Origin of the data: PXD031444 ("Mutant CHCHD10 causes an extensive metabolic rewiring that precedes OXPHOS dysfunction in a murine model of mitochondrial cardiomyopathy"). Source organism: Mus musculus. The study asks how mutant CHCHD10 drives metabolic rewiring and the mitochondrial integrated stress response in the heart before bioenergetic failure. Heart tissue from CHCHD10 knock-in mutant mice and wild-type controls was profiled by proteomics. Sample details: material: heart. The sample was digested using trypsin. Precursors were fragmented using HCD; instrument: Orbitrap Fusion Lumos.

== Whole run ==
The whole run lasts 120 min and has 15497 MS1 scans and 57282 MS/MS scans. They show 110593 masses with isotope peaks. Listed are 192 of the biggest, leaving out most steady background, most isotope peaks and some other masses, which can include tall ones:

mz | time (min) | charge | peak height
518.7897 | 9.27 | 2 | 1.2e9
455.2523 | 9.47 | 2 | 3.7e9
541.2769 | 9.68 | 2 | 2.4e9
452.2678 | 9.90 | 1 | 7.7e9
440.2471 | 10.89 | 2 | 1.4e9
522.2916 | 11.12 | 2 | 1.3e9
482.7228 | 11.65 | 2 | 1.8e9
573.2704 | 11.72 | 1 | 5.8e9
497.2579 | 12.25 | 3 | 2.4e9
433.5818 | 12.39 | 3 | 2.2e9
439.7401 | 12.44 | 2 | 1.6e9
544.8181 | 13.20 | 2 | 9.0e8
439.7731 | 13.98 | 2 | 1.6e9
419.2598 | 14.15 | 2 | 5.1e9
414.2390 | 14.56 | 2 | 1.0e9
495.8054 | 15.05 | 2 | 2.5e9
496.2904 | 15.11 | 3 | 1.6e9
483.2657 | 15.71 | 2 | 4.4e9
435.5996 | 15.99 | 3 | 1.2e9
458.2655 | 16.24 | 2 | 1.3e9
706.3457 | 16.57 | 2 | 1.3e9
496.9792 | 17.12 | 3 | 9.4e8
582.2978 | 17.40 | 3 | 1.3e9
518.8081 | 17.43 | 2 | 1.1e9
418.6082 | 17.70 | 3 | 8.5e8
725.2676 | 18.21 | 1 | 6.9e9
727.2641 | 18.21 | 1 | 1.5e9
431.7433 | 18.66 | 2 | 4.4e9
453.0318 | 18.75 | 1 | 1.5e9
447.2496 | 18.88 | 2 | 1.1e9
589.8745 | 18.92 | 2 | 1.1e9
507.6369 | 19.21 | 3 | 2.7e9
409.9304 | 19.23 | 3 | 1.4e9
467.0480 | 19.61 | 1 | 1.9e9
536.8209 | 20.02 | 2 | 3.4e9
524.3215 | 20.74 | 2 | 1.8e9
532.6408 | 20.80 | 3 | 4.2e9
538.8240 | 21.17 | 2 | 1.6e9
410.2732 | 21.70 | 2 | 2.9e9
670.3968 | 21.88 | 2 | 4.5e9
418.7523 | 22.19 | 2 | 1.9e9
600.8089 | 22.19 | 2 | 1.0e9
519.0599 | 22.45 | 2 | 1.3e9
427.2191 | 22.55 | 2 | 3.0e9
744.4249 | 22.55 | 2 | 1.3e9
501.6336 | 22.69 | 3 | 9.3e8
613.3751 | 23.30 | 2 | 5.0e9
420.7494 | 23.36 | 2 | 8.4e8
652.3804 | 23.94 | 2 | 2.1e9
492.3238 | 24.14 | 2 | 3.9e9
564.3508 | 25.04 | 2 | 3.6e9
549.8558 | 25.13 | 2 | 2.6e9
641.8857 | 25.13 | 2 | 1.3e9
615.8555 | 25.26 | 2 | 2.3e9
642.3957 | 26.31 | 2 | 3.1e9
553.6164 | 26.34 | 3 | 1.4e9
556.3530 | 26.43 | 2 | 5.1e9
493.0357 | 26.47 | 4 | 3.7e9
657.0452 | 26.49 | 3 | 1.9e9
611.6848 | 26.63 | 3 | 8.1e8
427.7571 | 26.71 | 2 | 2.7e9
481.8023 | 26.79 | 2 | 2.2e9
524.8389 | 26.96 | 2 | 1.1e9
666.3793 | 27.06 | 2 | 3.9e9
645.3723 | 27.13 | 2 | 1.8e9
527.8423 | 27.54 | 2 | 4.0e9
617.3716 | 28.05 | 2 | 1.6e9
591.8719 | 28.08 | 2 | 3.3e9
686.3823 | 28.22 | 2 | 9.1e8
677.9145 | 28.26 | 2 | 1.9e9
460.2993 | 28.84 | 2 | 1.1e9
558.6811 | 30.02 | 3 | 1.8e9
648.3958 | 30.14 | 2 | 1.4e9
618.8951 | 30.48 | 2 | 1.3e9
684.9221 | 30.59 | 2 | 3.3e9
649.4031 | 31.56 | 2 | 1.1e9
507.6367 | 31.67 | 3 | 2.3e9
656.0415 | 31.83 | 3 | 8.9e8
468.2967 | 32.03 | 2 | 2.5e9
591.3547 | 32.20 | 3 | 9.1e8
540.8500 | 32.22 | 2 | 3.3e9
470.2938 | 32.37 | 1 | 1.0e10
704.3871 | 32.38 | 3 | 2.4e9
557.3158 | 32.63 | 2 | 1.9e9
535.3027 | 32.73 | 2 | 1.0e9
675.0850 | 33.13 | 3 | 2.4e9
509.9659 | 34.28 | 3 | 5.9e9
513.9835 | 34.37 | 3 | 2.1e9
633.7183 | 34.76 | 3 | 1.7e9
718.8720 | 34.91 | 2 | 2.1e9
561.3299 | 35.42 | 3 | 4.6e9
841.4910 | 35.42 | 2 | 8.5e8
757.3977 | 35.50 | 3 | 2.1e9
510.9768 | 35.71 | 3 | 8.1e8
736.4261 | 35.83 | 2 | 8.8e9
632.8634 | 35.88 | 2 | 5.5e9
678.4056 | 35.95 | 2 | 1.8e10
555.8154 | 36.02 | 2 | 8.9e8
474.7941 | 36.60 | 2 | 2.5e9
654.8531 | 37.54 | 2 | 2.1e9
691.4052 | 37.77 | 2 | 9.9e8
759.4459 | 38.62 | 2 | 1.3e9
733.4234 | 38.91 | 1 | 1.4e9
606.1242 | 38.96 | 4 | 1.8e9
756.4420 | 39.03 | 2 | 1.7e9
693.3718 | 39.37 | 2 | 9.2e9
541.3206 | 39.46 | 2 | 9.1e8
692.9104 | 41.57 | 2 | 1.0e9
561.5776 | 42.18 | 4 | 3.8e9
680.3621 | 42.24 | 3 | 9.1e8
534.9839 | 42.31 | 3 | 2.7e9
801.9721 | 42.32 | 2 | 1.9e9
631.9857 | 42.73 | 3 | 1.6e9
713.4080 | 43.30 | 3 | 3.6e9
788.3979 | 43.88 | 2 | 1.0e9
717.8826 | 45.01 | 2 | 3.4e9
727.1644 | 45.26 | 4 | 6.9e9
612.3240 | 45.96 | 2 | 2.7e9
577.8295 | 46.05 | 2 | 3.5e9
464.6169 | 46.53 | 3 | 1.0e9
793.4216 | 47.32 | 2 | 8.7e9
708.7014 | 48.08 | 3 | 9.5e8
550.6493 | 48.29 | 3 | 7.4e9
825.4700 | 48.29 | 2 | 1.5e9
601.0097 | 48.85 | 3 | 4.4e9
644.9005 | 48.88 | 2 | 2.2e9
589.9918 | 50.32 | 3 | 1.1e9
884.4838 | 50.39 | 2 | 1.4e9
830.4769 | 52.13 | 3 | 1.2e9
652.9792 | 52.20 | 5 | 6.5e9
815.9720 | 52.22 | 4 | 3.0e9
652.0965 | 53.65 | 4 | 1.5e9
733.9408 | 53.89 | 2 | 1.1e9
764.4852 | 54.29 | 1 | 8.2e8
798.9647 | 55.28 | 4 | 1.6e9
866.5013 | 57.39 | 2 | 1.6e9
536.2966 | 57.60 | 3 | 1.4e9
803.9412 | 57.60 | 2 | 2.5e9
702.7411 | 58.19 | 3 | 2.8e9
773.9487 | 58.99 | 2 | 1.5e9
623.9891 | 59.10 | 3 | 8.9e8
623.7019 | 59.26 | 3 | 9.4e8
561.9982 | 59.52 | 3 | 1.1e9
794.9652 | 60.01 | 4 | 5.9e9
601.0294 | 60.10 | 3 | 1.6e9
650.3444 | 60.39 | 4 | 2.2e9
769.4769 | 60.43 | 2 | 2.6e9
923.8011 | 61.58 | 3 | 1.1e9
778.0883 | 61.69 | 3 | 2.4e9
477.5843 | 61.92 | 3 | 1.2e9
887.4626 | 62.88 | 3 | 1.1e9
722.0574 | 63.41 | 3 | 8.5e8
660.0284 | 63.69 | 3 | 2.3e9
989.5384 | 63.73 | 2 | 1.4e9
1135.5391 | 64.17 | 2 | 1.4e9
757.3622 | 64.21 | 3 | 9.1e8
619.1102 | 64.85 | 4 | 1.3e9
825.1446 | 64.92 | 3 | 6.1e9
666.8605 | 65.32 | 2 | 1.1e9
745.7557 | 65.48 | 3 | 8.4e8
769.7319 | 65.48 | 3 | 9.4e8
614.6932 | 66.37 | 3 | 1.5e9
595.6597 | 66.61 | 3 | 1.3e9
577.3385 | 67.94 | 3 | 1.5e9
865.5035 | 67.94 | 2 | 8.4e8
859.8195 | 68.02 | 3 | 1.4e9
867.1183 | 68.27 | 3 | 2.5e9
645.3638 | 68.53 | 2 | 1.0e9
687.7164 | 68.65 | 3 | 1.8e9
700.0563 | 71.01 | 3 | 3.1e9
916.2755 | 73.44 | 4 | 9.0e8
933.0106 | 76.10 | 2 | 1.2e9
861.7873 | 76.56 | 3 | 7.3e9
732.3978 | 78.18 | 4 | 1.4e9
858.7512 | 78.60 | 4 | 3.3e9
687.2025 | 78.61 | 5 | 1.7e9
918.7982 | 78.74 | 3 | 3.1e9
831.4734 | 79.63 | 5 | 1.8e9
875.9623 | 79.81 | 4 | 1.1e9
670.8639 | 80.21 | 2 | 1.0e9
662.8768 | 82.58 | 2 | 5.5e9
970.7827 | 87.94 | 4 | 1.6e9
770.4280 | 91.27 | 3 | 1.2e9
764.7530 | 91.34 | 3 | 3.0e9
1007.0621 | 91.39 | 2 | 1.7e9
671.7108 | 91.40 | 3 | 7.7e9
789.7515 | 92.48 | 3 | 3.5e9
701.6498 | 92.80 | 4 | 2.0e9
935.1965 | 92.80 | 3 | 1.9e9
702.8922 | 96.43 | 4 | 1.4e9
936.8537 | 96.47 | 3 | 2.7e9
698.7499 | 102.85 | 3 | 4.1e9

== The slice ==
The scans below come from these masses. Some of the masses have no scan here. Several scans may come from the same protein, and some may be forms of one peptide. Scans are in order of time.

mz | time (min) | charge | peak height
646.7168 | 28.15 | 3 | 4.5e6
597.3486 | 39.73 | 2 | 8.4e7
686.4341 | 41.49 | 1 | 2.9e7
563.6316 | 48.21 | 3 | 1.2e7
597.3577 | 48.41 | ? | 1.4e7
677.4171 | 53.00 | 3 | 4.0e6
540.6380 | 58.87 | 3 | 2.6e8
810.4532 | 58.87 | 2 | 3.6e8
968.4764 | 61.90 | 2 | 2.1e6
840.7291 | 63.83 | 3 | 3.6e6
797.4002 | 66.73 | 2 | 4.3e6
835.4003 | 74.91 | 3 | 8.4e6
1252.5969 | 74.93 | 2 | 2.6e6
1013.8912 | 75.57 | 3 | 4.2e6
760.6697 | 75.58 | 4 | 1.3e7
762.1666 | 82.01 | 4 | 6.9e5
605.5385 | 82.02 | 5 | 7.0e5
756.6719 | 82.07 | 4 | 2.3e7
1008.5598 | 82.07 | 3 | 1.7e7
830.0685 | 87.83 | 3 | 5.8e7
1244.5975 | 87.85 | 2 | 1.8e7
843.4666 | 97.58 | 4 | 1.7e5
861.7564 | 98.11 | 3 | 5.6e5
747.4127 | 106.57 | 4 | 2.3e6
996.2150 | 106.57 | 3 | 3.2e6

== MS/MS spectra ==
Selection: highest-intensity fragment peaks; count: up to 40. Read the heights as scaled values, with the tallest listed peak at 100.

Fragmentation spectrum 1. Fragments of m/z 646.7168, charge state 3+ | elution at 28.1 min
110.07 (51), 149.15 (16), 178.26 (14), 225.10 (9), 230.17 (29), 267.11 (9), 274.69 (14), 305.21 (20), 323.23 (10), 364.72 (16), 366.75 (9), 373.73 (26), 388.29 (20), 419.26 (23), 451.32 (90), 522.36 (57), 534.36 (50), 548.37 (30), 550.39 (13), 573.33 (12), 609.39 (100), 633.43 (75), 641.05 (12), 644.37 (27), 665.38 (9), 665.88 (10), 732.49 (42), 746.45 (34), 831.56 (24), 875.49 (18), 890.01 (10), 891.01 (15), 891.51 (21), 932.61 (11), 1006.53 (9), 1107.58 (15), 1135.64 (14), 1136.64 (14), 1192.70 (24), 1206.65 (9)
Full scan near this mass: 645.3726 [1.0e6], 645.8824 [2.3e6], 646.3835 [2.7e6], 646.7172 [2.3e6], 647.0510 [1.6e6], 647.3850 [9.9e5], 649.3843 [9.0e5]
Putative peptide: TK[+304.2071]VVVTMEHSAK[+304.2071]
Confidence in the match: 99%
From: Succinyl-CoA:3-ketoacid coenzyme A transferase 1, mitochondrial (Oxct1, Q9D0K2)
Fragment ions: 451.32 y_1+; 522.36 y_2+; 609.39 y_3+; 746.45 y_4+; 373.73 y_4++; 875.49 y_5+; 1006.53 y_6+; 1107.58 y_7+; 1206.65 y_8+; 534.36 b_2+; 633.43 b_3+; 732.49 b_4+; 366.75 b_4++; 831.56 b_5+; 932.61 b_6+; 1192.70 b_8+; 665.38 b_9++; 364.72 y_4-H2O++; 641.05 precursor-NH3+++; 225.10 internal HS; 267.11 internal EH; 110.07 immonium H; 305.21 tag ion; 665.88 b_9++ M+1

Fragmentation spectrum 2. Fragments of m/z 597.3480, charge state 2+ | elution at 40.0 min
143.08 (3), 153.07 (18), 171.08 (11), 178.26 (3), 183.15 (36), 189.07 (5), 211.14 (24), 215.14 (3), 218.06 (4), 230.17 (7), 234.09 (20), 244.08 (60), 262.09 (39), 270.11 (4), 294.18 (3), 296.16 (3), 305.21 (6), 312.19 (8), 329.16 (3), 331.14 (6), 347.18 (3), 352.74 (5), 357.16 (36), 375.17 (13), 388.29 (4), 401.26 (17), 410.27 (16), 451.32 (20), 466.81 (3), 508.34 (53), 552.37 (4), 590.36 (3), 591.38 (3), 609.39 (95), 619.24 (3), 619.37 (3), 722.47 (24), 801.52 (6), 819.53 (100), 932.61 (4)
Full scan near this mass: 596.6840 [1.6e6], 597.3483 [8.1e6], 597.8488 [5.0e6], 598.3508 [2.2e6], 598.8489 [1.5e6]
Putative peptide: C[+57.0215]TLPLTGK[+304.2071]
Confidence in the match: 99%
From: Succinyl-CoA:3-ketoacid coenzyme A transferase 1, mitochondrial (Oxct1, Q9D0K2)
Fragment ions: 451.32 y_1+; 508.34 y_2+; 609.39 y_3+; 722.47 y_4+; 819.53 y_5+; 410.27 y_5++; 932.61 y_6+; 466.81 y_6++; 262.09 b_2+; 375.17 b_3+; 591.38 y_3-H2O+; 352.74 y_4-H2O++; 801.52 y_5-H2O+; 401.26 y_5-H2O++; 244.08 b_2-H2O+; 357.16 b_3-H2O+; 234.09 a_2+; 347.18 a_3+; 183.15 internal LP-CO; 211.14 internal LP; 215.14 internal TL; 294.18 internal TLP-H2O; 312.19 internal TLP; 305.21 tag ion

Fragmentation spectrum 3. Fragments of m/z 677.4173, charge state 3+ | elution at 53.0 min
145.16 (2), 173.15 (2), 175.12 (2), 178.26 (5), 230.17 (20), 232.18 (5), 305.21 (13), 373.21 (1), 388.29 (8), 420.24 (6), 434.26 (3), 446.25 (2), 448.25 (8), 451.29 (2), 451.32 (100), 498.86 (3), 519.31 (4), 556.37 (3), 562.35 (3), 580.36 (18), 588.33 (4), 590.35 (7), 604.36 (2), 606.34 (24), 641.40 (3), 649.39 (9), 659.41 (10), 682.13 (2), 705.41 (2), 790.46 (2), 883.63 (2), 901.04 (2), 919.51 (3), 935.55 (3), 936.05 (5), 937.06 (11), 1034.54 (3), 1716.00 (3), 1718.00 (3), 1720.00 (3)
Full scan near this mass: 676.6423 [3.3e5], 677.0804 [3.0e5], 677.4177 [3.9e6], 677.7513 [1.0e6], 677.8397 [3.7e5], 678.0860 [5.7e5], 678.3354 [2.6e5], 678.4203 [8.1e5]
Putative peptide: [+304.2071]-EGLTVDDIK[+304.2071]K[+304.2071]
Confidence in the match: 99%
From: Succinyl-CoA:3-ketoacid coenzyme A transferase 1, mitochondrial (Oxct1, Q9D0K2)
Fragment ions: 451.32 y_1+; 883.63 y_2+; 498.86 y_3++; 556.37 y_4++; 434.26 b_1+; 604.36 b_3+; 705.41 b_4+; 919.51 b_6+; 1034.54 b_7+; 790.46 b_9++; 305.21 tag ion

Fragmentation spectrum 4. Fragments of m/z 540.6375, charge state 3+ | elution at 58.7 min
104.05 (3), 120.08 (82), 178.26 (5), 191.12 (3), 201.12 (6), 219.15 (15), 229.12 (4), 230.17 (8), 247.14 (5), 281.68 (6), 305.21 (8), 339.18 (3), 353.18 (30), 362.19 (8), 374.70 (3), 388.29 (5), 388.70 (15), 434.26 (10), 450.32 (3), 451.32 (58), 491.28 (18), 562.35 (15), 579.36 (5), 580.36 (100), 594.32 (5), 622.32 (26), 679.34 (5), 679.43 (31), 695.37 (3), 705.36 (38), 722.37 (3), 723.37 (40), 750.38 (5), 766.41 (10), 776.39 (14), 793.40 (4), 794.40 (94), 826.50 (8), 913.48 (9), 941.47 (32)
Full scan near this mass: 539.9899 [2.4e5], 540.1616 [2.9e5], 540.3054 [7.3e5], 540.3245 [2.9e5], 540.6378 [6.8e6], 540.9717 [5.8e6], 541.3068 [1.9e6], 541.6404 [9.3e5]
Putative peptide: [+304.2071]-EGMTAFVEK[+304.2071]
Confidence in the match: 99%
From: Enoyl-CoA hydratase, mitochondrial (Echs1, Q8BH95)
Fragment ions: 451.32 y_1+; 580.36 y_2+; 679.43 y_3+; 826.50 y_4+; 434.26 b_1+; 491.28 b_2+; 622.32 b_3+; 723.37 b_4+; 794.40 b_5+; 941.47 b_6+; 562.35 y_2-H2O+; 281.68 y_2-H2O++; 705.36 b_4-H2O+; 776.39 b_5-H2O+; 594.32 a_3+; 695.37 a_4+; 766.41 a_5+; 913.48 a_6+; 201.12 internal VE-CO; 219.15 internal FV-CO; 229.12 internal VE; 247.14 internal FV; 104.05 immonium M; 120.08 immonium F; 305.21 tag ion

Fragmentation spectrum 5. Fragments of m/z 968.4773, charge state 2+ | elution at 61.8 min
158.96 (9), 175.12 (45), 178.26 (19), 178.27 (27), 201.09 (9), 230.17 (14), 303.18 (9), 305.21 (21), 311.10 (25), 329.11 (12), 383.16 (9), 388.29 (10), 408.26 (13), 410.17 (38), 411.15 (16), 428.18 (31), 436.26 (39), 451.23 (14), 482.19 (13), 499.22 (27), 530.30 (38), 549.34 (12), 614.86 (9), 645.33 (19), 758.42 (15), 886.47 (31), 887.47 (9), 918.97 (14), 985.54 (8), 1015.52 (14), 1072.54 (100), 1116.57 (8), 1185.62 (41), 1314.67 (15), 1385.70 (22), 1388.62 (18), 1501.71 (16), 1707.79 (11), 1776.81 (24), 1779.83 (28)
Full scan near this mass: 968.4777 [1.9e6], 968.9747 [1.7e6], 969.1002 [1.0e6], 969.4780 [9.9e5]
Putative peptide: [+304.2071]-MISSYVGENAEFER
Confidence in the match: 90%
From: Succinyl-CoA:3-ketoacid coenzyme A transferase 1, mitochondrial (Oxct1, Q9D0K2)
Fragment ions: 175.12 y_1+; 451.23 y_3+; 436.26 b_1+; 549.34 b_2+; 886.47 b_5+; 985.54 b_6+; 408.26 a_1+; 305.21 tag ion

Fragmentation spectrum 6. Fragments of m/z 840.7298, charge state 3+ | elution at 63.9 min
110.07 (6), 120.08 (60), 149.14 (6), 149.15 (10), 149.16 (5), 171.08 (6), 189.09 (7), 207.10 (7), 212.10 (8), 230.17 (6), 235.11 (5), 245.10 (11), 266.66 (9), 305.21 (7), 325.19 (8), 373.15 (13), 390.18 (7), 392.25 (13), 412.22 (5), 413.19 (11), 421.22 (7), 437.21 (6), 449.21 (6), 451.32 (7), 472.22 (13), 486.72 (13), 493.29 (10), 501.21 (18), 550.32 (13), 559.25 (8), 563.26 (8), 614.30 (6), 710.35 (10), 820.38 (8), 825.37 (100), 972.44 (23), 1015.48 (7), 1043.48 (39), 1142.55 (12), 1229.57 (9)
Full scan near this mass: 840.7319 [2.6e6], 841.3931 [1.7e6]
Putative peptide: [+304.2071]-STGC[+57.0215]DFAVSPNLM[+15.9949]PM[+15.9949]QQIST
Confidence in the match: 99%
From: Succinyl-CoA:3-ketoacid coenzyme A transferase 1, mitochondrial (Oxct1, Q9D0K2)
Fragment ions: 207.10 y_2+; 820.38 y_7+; 392.25 b_1+; 493.29 b_2+; 550.32 b_3+; 710.35 b_4+; 825.37 b_5+; 972.44 b_6+; 1043.48 b_7+; 1142.55 b_8+; 1229.57 b_9+; 189.09 y_2-H2O+; 1015.48 a_7+; 212.10 internal PN; 245.10 internal M[+15.9949]P; 325.19 internal PNL; 373.15 internal PM[+15.9949]Q; 412.22 internal SPNL; 472.22 internal PNLM[+15.9949]; 501.21 internal PM[+15.9949]QQ; 614.30 internal PM[+15.9949]QQI; 120.08 immonium F; 305.21 tag ion

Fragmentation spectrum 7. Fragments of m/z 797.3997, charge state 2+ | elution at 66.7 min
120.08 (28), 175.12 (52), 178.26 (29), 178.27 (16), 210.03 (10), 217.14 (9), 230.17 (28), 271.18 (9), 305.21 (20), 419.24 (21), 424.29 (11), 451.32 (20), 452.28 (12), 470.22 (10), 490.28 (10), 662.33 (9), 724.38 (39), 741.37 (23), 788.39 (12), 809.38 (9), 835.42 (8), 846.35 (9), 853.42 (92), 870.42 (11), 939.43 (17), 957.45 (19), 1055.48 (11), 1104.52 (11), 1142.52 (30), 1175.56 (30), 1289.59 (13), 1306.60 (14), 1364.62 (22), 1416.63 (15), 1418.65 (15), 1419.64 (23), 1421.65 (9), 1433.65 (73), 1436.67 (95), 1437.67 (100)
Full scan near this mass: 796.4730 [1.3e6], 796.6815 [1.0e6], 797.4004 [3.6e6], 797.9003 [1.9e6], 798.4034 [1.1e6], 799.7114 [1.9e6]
Putative peptide: [+304.2071]-FSSDESFAMIR
Confidence in the match: 99%
From: Succinyl-CoA:3-ketoacid coenzyme A transferase 1, mitochondrial (Oxct1, Q9D0K2)
Fragment ions: 175.12 y_1+; 419.24 y_3+; 490.28 y_4+; 724.38 y_6+; 853.42 y_7+; 1055.48 y_9+; 1142.52 y_10+; 452.28 b_1+; 741.37 b_4+; 870.42 b_5+; 957.45 b_6+; 1104.52 b_7+; 1175.56 b_8+; 1306.60 b_9+; 271.18 y_2-NH3+; 835.42 y_7-H2O+; 939.43 b_6-H2O+; 424.29 a_1+; 788.39 precursor-H2O++; 120.08 immonium F; 305.21 tag ion

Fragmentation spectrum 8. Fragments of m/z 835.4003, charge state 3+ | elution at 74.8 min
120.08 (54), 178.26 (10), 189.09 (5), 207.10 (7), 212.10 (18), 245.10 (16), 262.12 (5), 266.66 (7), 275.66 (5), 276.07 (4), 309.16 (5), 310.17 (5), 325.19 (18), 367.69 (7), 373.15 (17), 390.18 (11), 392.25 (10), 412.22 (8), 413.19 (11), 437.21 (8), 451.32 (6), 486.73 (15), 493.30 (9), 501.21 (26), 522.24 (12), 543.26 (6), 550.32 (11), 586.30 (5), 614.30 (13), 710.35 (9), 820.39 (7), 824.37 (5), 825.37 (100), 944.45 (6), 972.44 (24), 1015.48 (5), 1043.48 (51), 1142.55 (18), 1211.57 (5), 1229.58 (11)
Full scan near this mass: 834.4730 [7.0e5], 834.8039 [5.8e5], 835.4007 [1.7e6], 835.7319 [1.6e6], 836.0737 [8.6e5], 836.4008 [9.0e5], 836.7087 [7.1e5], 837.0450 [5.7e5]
Relative to scan 6, the neutral mass is about 15.99 Da lighter. Recurring here: that scan's b_4+, b_5+, b_6+, b_7+, b_8+, b_9+, y_2+ and y_7+.
Putative peptide: [+304.2071]-STGC[+57.0215]DFAVSPNLMPM[+15.9949]QQIST
Confidence in the match: 90%
Other possibilities: [+304.2071]-STGC[+57.0215]DFAVSPNLM[+15.9949]PMQQIST, 10%
The site of the modification is ambiguous.
From: Succinyl-CoA:3-ketoacid coenzyme A transferase 1, mitochondrial (Oxct1, Q9D0K2)
Fragment ions (top candidate): 207.10 y_2+; 820.39 y_7+; 392.25 b_1+; 493.30 b_2+; 550.32 b_3+; 710.35 b_4+; 825.37 b_5+; 972.44 b_6+; 1043.48 b_7+; 1142.55 b_8+; 1229.58 b_9+; 189.09 y_2-H2O+; 1211.57 b_9-H2O+; 944.45 a_6+; 1015.48 a_7+; 212.10 internal PN; 245.10 internal PM[+15.9949]; 276.07 internal C[+57.0215]D; 325.19 internal PNL; 373.15 internal PM[+15.9949]Q; 412.22 internal SPNL; 501.21 internal PM[+15.9949]QQ; 614.30 internal PM[+15.9949]QQI; 120.08 immonium F

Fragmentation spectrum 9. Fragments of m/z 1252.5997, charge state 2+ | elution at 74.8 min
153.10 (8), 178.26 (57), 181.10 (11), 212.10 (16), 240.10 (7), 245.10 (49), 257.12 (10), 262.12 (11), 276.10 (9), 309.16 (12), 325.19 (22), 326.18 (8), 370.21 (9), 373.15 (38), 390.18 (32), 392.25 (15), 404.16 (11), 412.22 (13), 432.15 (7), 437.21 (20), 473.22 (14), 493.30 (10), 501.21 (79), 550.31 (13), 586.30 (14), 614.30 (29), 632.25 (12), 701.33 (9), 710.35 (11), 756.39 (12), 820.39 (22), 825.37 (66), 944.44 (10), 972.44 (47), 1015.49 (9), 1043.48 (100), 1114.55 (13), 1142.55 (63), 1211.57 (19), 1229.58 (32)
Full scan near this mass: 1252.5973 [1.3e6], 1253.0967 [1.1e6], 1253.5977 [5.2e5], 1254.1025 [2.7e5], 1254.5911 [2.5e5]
Same neutral mass as scan 8, at another charge and at about the same time. Shared peaks include scan 8's b_2+, b_4+, b_5+, b_6+, b_7+, b_8+, b_9+ and y_7+.
Putative peptide: [+304.2071]-STGC[+57.0215]DFAVSPNLMPM[+15.9949]QQIST
Confidence in the match: 90%
Other possibilities: [+304.2071]-STGC[+57.0215]DFAVSPNLM[+15.9949]PMQQIST, 5%
The site of the modification is ambiguous.
From: Succinyl-CoA:3-ketoacid coenzyme A transferase 1, mitochondrial (Oxct1, Q9D0K2)
Fragment ions (top candidate): 820.39 y_7+; 392.25 b_1+; 493.30 b_2+; 710.35 b_4+; 825.37 b_5+; 972.44 b_6+; 1043.48 b_7+; 1142.55 b_8+; 1229.58 b_9+; 756.39 y_7-CH4SO+; 1211.57 b_9-H2O+; 1015.49 a_7+; 1114.55 a_8+; 212.10 internal PN; 245.10 internal PM[+15.9949]; 257.12 internal QQ; 276.10 internal M[+15.9949]Q; 325.19 internal PNL; 370.21 internal QQI; 373.15 internal PM[+15.9949]Q; 404.16 internal M[+15.9949]QQ; 412.22 internal SPNL; 501.21 internal PM[+15.9949]QQ; 614.30 internal PM[+15.9949]QQI; 701.33 internal PM[+15.9949]QQIS

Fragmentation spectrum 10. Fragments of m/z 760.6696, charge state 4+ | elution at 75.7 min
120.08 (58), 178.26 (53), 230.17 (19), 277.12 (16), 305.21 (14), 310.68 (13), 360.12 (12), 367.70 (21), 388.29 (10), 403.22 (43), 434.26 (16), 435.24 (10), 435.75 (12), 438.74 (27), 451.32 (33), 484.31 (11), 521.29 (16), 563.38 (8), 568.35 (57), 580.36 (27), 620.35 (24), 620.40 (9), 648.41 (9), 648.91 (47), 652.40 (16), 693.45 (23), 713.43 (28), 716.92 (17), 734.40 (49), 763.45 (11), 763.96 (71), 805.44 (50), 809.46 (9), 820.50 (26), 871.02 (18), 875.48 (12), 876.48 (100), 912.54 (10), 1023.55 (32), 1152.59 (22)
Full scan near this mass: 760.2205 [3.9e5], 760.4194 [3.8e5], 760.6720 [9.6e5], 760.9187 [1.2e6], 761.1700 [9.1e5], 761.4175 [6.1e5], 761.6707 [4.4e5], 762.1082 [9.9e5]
Putative peptide: [+304.2071]-ESVNAAFEM[+15.9949]TLTEGNK[+304.2071]LEK[+304.2071]
Confidence in the match: 99%
From: Enoyl-CoA hydratase, mitochondrial (Echs1, Q8BH95)
Fragment ions: 451.32 y_1+; 580.36 y_2+; 693.45 y_3+; 563.38 y_4++; 620.40 y_5++; 648.91 y_6++; 713.43 y_7++; 763.96 y_8++; 820.50 y_9++; 871.02 y_10++; 434.26 b_1+; 521.29 b_2+; 620.35 b_3+; 734.40 b_4+; 805.44 b_5+; 876.48 b_6+; 1023.55 b_7+; 1152.59 b_8+; 277.12 internal FE; 120.08 immonium F; 305.21 tag ion

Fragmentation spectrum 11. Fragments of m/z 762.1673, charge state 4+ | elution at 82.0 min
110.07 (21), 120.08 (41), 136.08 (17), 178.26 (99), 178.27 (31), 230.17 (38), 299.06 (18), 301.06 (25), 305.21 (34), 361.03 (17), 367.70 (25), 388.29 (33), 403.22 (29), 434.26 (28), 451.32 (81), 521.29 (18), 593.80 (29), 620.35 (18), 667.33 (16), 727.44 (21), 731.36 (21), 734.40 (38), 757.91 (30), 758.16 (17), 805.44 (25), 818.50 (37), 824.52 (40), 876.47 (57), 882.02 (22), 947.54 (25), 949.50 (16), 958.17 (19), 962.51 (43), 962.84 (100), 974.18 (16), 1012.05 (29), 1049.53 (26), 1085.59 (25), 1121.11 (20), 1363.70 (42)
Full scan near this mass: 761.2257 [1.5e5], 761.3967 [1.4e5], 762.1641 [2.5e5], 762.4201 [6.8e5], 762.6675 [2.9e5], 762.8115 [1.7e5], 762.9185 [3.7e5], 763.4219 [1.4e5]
Against scan 10, this peptide measures about 5.99 Da heavier. Recurring here: that scan's b_1+, b_2+, b_3+, b_4+, b_5+, b_6+ and y_1+.
Putative peptide: [+304.2071]-ESVNAAFEMTLTEGNK[+304.2071]LEK[+304.2071] with a sodium ion in place of a proton (+21.982 Da) (unlocalised)
Confidence in the match: 90%
From: Enoyl-CoA hydratase, mitochondrial (Echs1, Q8BH95)
Fragment ions: 451.32 y_1+; 882.02 y_10++; 947.54 y_11++; 1012.05 y_12++; 1085.59 y_13++; 1121.11 y_14++; 434.26 b_1+; 521.29 b_2+; 620.35 b_3+; 734.40 b_4+; 805.44 b_5+; 876.47 b_6+; 757.91 precursor-NH3++++; 120.08 immonium F; 305.21 tag ion; 758.16 precursor-NH3++++ M+1

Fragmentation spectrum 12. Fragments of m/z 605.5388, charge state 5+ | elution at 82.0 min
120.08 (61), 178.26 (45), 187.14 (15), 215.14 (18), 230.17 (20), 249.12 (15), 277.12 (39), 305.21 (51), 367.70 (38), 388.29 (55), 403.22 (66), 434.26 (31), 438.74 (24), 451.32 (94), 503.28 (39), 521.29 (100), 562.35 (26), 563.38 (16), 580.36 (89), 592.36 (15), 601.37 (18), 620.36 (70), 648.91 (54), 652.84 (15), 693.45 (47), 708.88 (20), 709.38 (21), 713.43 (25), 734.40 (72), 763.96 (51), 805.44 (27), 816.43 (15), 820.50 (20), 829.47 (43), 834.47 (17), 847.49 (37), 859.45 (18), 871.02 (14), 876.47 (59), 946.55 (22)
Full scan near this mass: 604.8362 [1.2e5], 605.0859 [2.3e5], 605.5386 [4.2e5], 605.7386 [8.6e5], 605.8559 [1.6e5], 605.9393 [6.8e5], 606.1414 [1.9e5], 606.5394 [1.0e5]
Relative to scan 10, the neutral mass is about 15.99 Da lighter. The peaks in common include that scan's y_2+, y_3+, y_4++, y_6++, y_7++, y_8++, y_9++ and y_10++.
Putative peptide: [+304.2071]-ESVNAAFEMTLTEGNK[+304.2071]LEK[+304.2071]
Confidence in the match: 99%
From: Enoyl-CoA hydratase, mitochondrial (Echs1, Q8BH95)
Fragment ions: 451.32 y_1+; 580.36 y_2+; 693.45 y_3+; 563.38 y_4++; 648.91 y_6++; 713.43 y_7++; 763.96 y_8++; 820.50 y_9++; 871.02 y_10++; 434.26 b_1+; 521.29 b_2+; 620.36 b_3+; 734.40 b_4+; 805.44 b_5+; 876.47 b_6+; 562.35 y_2-H2O+; 503.28 b_2-H2O+; 859.45 b_6-NH3+; 592.36 a_3+; 187.14 internal TL-CO; 215.14 internal TL; 249.12 internal FE-CO; 277.12 internal FE; 120.08 immonium F; 305.21 tag ion

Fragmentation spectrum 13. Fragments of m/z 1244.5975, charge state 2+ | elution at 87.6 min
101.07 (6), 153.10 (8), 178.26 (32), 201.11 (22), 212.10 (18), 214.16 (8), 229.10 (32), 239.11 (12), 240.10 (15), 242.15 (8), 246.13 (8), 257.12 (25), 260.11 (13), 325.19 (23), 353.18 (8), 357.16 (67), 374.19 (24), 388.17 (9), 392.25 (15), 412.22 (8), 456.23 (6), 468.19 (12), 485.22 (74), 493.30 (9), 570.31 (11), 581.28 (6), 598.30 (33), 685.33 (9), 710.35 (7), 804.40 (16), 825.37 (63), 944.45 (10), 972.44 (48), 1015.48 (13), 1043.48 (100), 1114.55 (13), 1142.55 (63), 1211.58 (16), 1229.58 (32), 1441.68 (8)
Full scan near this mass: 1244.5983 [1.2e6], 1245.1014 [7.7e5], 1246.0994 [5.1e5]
Against scan 8, the neutral mass is about 16.00 Da lighter. Shared peaks include scan 8's b_1+, b_2+, b_4+, b_5+, b_6+, b_7+, b_8+ and b_9+. Shifted by that mass: scan 8's y_7+ to 804.40.
Putative peptide: [+304.2071]-STGC[+57.0215]DFAVSPNLMPMQQIST
Confidence in the match: 90%
From: Succinyl-CoA:3-ketoacid coenzyme A transferase 1, mitochondrial (Oxct1, Q9D0K2)
Fragment ions: 804.40 y_7+; 392.25 b_1+; 493.30 b_2+; 710.35 b_4+; 825.37 b_5+; 972.44 b_6+; 1043.48 b_7+; 1142.55 b_8+; 1229.58 b_9+; 1211.58 b_9-H2O+; 944.45 a_6+; 1015.48 a_7+; 1114.55 a_8+; 201.11 internal MP-CO; 212.10 internal PN; 214.16 internal QI-CO; 229.10 internal MP; 242.15 internal QI; 257.12 internal QQ; 260.11 internal MQ; 325.19 internal PNL; 357.16 internal PMQ; 388.17 internal MQQ; 412.22 internal SPNL; 456.23 internal PNLM; 485.22 internal PMQQ; 598.30 internal PMQQI; 685.33 internal PMQQIS; 101.07 immonium Q

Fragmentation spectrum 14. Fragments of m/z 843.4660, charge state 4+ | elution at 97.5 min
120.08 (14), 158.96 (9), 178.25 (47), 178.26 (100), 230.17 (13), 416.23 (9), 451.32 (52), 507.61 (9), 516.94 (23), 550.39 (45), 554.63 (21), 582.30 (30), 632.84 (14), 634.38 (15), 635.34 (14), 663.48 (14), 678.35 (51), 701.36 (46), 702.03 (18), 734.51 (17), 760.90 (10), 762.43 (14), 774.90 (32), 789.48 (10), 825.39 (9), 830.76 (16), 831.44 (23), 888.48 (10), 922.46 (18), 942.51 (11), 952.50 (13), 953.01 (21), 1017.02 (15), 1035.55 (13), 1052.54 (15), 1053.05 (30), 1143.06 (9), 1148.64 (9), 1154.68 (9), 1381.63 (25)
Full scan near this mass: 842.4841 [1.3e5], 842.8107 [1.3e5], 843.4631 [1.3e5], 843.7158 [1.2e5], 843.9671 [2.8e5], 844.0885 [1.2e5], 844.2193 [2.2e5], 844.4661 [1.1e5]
Putative peptide: [+304.2071]-EVREFNGQHFILEEAITGDFALVK[+304.2071]
Confidence in the match: 99%
From: Succinyl-CoA:3-ketoacid coenzyme A transferase 1, mitochondrial (Oxct1, Q9D0K2)
Fragment ions: 451.32 y_1+; 550.39 y_2+; 663.48 y_3+; 734.51 y_4+; 1154.68 y_8+; 632.84 b_8++; 701.36 b_9++; 774.90 b_10++; 516.94 b_10+++; 831.44 b_11++; 554.63 b_11+++; 952.50 b_13++; 635.34 b_13+++; 1017.02 b_14++; 678.35 b_14+++; 1052.54 b_15++; 702.03 b_15+++; 830.76 b_19+++; 120.08 immonium F; 953.01 b_13++ M+1; 1053.05 b_15++ M+1

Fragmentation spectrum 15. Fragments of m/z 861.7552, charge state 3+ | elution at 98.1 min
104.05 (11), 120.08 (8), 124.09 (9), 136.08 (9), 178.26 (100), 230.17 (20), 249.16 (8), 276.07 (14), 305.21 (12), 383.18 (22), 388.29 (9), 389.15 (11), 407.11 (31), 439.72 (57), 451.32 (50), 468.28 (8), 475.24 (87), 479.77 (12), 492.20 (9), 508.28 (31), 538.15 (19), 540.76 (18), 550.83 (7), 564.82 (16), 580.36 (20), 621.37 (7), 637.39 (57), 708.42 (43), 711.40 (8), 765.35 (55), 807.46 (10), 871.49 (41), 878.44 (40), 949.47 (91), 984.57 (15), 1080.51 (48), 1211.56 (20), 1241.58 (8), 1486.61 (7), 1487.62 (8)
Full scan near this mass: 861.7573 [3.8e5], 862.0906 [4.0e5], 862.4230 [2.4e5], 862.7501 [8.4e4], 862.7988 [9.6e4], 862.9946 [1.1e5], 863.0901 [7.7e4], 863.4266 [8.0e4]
Putative peptide: [+304.2071]-GGGC[+57.0215]ELAMMC[+57.0215]DIIYAGEK[+304.2071]
Confidence in the match: 99%
From: Enoyl-CoA hydratase, mitochondrial (Echs1, Q8BH95)
Fragment ions: 451.32 y_1+; 580.36 y_2+; 637.39 y_3+; 708.42 y_4+; 871.49 y_5+; 984.57 y_6+; 765.35 b_5+; 878.44 b_6+; 949.47 b_7+; 1080.51 b_8+; 1211.56 b_9+; 1486.61 b_11+; 276.07 internal C[+57.0215]D; 389.15 internal C[+57.0215]DI; 407.11 internal MC[+57.0215]D; 538.15 internal MMC[+57.0215]D; 104.05 immonium M; 136.08 immonium Y; 305.21 tag ion; 1487.62 b_11+ M+1

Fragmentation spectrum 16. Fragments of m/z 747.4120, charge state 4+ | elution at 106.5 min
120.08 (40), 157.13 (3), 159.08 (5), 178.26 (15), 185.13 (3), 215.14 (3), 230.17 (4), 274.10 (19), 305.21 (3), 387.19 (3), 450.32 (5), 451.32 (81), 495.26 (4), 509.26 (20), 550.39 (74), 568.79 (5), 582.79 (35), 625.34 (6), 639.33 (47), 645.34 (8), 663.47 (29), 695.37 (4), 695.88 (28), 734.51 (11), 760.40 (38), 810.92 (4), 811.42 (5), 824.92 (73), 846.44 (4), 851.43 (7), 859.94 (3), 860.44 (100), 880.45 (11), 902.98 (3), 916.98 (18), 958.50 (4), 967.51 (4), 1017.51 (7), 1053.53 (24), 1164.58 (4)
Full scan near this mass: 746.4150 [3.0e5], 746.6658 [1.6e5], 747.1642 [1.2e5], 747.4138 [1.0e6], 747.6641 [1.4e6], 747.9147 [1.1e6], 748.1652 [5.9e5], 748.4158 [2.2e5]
Compared with scan 14, this peptide measures about 384.22 Da lighter. Shared peaks include scan 14's y_1+, y_2+, y_3+ and y_4+. Shifted by that mass, divided by the ion's charge: scan 14's b_9++ to 509.26 (b_6++ here), b_10++ to 582.79 (b_7++ here), b_11++ to 639.33 (b_8++ here), b_13++ to 760.40 (b_10++ here), b_14++ to 824.92 (b_11++ here).
Putative peptide: [+304.2071]-EFNGQHFILEEAITGDFALVK[+304.2071]
Confidence in the match: 99%
From: Succinyl-CoA:3-ketoacid coenzyme A transferase 1, mitochondrial (Oxct1, Q9D0K2)
Fragment ions: 451.32 y_1+; 550.39 y_2+; 663.47 y_3+; 734.51 y_4+; 695.37 b_3+; 880.45 b_5+; 1017.51 b_6+; 509.26 b_6++; 1164.58 b_7+; 582.79 b_7++; 639.33 b_8++; 695.88 b_9++; 760.40 b_10++; 824.92 b_11++; 860.44 b_12++; 916.98 b_13++; 967.51 b_14++; 1053.53 b_16++; 851.43 b_12-H2O++; 958.50 b_14-H2O++; 157.13 internal AI-CO; 159.08 internal TG; 185.13 internal AI; 215.14 internal IT; 274.10 internal TGD; 387.19 internal ITGD; 120.08 immonium F; 305.21 tag ion

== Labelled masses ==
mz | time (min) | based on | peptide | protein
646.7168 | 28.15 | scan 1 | TK[+304.2071]VVVTMEHSAK[+304.2071] | Oxct1
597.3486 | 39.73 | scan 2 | C[+57.0215]TLPLTGK[+304.2071] | Oxct1
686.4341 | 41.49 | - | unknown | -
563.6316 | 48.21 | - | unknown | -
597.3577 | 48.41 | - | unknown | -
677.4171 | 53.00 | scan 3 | [+304.2071]-EGLTVDDIK[+304.2071]K[+304.2071] | Oxct1
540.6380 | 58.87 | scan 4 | [+304.2071]-EGMTAFVEK[+304.2071] | Echs1
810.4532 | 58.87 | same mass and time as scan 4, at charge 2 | [+304.2071]-EGMTAFVEK[+304.2071] | Echs1
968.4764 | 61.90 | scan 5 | [+304.2071]-MISSYVGENAEFER | Oxct1
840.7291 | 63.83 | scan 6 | [+304.2071]-STGC[+57.0215]DFAVSPNLM[+15.9949]PM[+15.9949]QQIST | Oxct1
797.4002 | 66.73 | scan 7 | [+304.2071]-FSSDESFAMIR | Oxct1
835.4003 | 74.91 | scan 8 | [+304.2071]-STGC[+57.0215]DFAVSPNLMPM[+15.9949]QQIST (site uncertain) | Oxct1
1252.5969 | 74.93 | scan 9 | [+304.2071]-STGC[+57.0215]DFAVSPNLMPM[+15.9949]QQIST (site uncertain) | Oxct1
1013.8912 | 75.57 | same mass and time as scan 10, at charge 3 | [+304.2071]-ESVNAAFEM[+15.9949]TLTEGNK[+304.2071]LEK[+304.2071] | Echs1
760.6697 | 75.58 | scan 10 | [+304.2071]-ESVNAAFEM[+15.9949]TLTEGNK[+304.2071]LEK[+304.2071] | Echs1
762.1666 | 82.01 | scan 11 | [+304.2071]-ESVNAAFEMTLTEGNK[+304.2071]LEK[+304.2071] with a sodium ion in place of a proton (+21.982 Da); the site is not settled | Echs1
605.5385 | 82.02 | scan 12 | [+304.2071]-ESVNAAFEMTLTEGNK[+304.2071]LEK[+304.2071] | Echs1
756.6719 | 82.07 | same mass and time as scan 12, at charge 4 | [+304.2071]-ESVNAAFEMTLTEGNK[+304.2071]LEK[+304.2071] | Echs1
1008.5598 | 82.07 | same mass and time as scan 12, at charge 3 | [+304.2071]-ESVNAAFEMTLTEGNK[+304.2071]LEK[+304.2071] | Echs1
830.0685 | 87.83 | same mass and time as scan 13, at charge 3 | [+304.2071]-STGC[+57.0215]DFAVSPNLMPMQQIST | Oxct1
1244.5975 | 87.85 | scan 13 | [+304.2071]-STGC[+57.0215]DFAVSPNLMPMQQIST | Oxct1
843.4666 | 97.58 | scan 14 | [+304.2071]-EVREFNGQHFILEEAITGDFALVK[+304.2071] | Oxct1
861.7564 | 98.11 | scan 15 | [+304.2071]-GGGC[+57.0215]ELAMMC[+57.0215]DIIYAGEK[+304.2071] | Echs1
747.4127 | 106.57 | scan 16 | [+304.2071]-EFNGQHFILEEAITGDFALVK[+304.2071] | Oxct1
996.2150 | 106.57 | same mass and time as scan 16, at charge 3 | [+304.2071]-EFNGQHFILEEAITGDFALVK[+304.2071] | Oxct1

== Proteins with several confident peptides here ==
- Scans 1, 2, 3, 5, 6, 7, 8, 9, 13, 14 and 16: 8 peptides of Succinyl-CoA:3-ketoacid coenzyme A transferase 1, mitochondrial (Oxct1, Q9D0K2). These scans cover residues 111-124, 188-211, 380-390, 435-446, 456-463 and 491-520 of its 520 residues.
- Scans 4, 10, 11, 12 and 15: 3 peptides of Enoyl-CoA hydratase, mitochondrial (Echs1, Q8BH95). These scans cover residues 140-157, 242-260 and 274-282 of its 290 residues.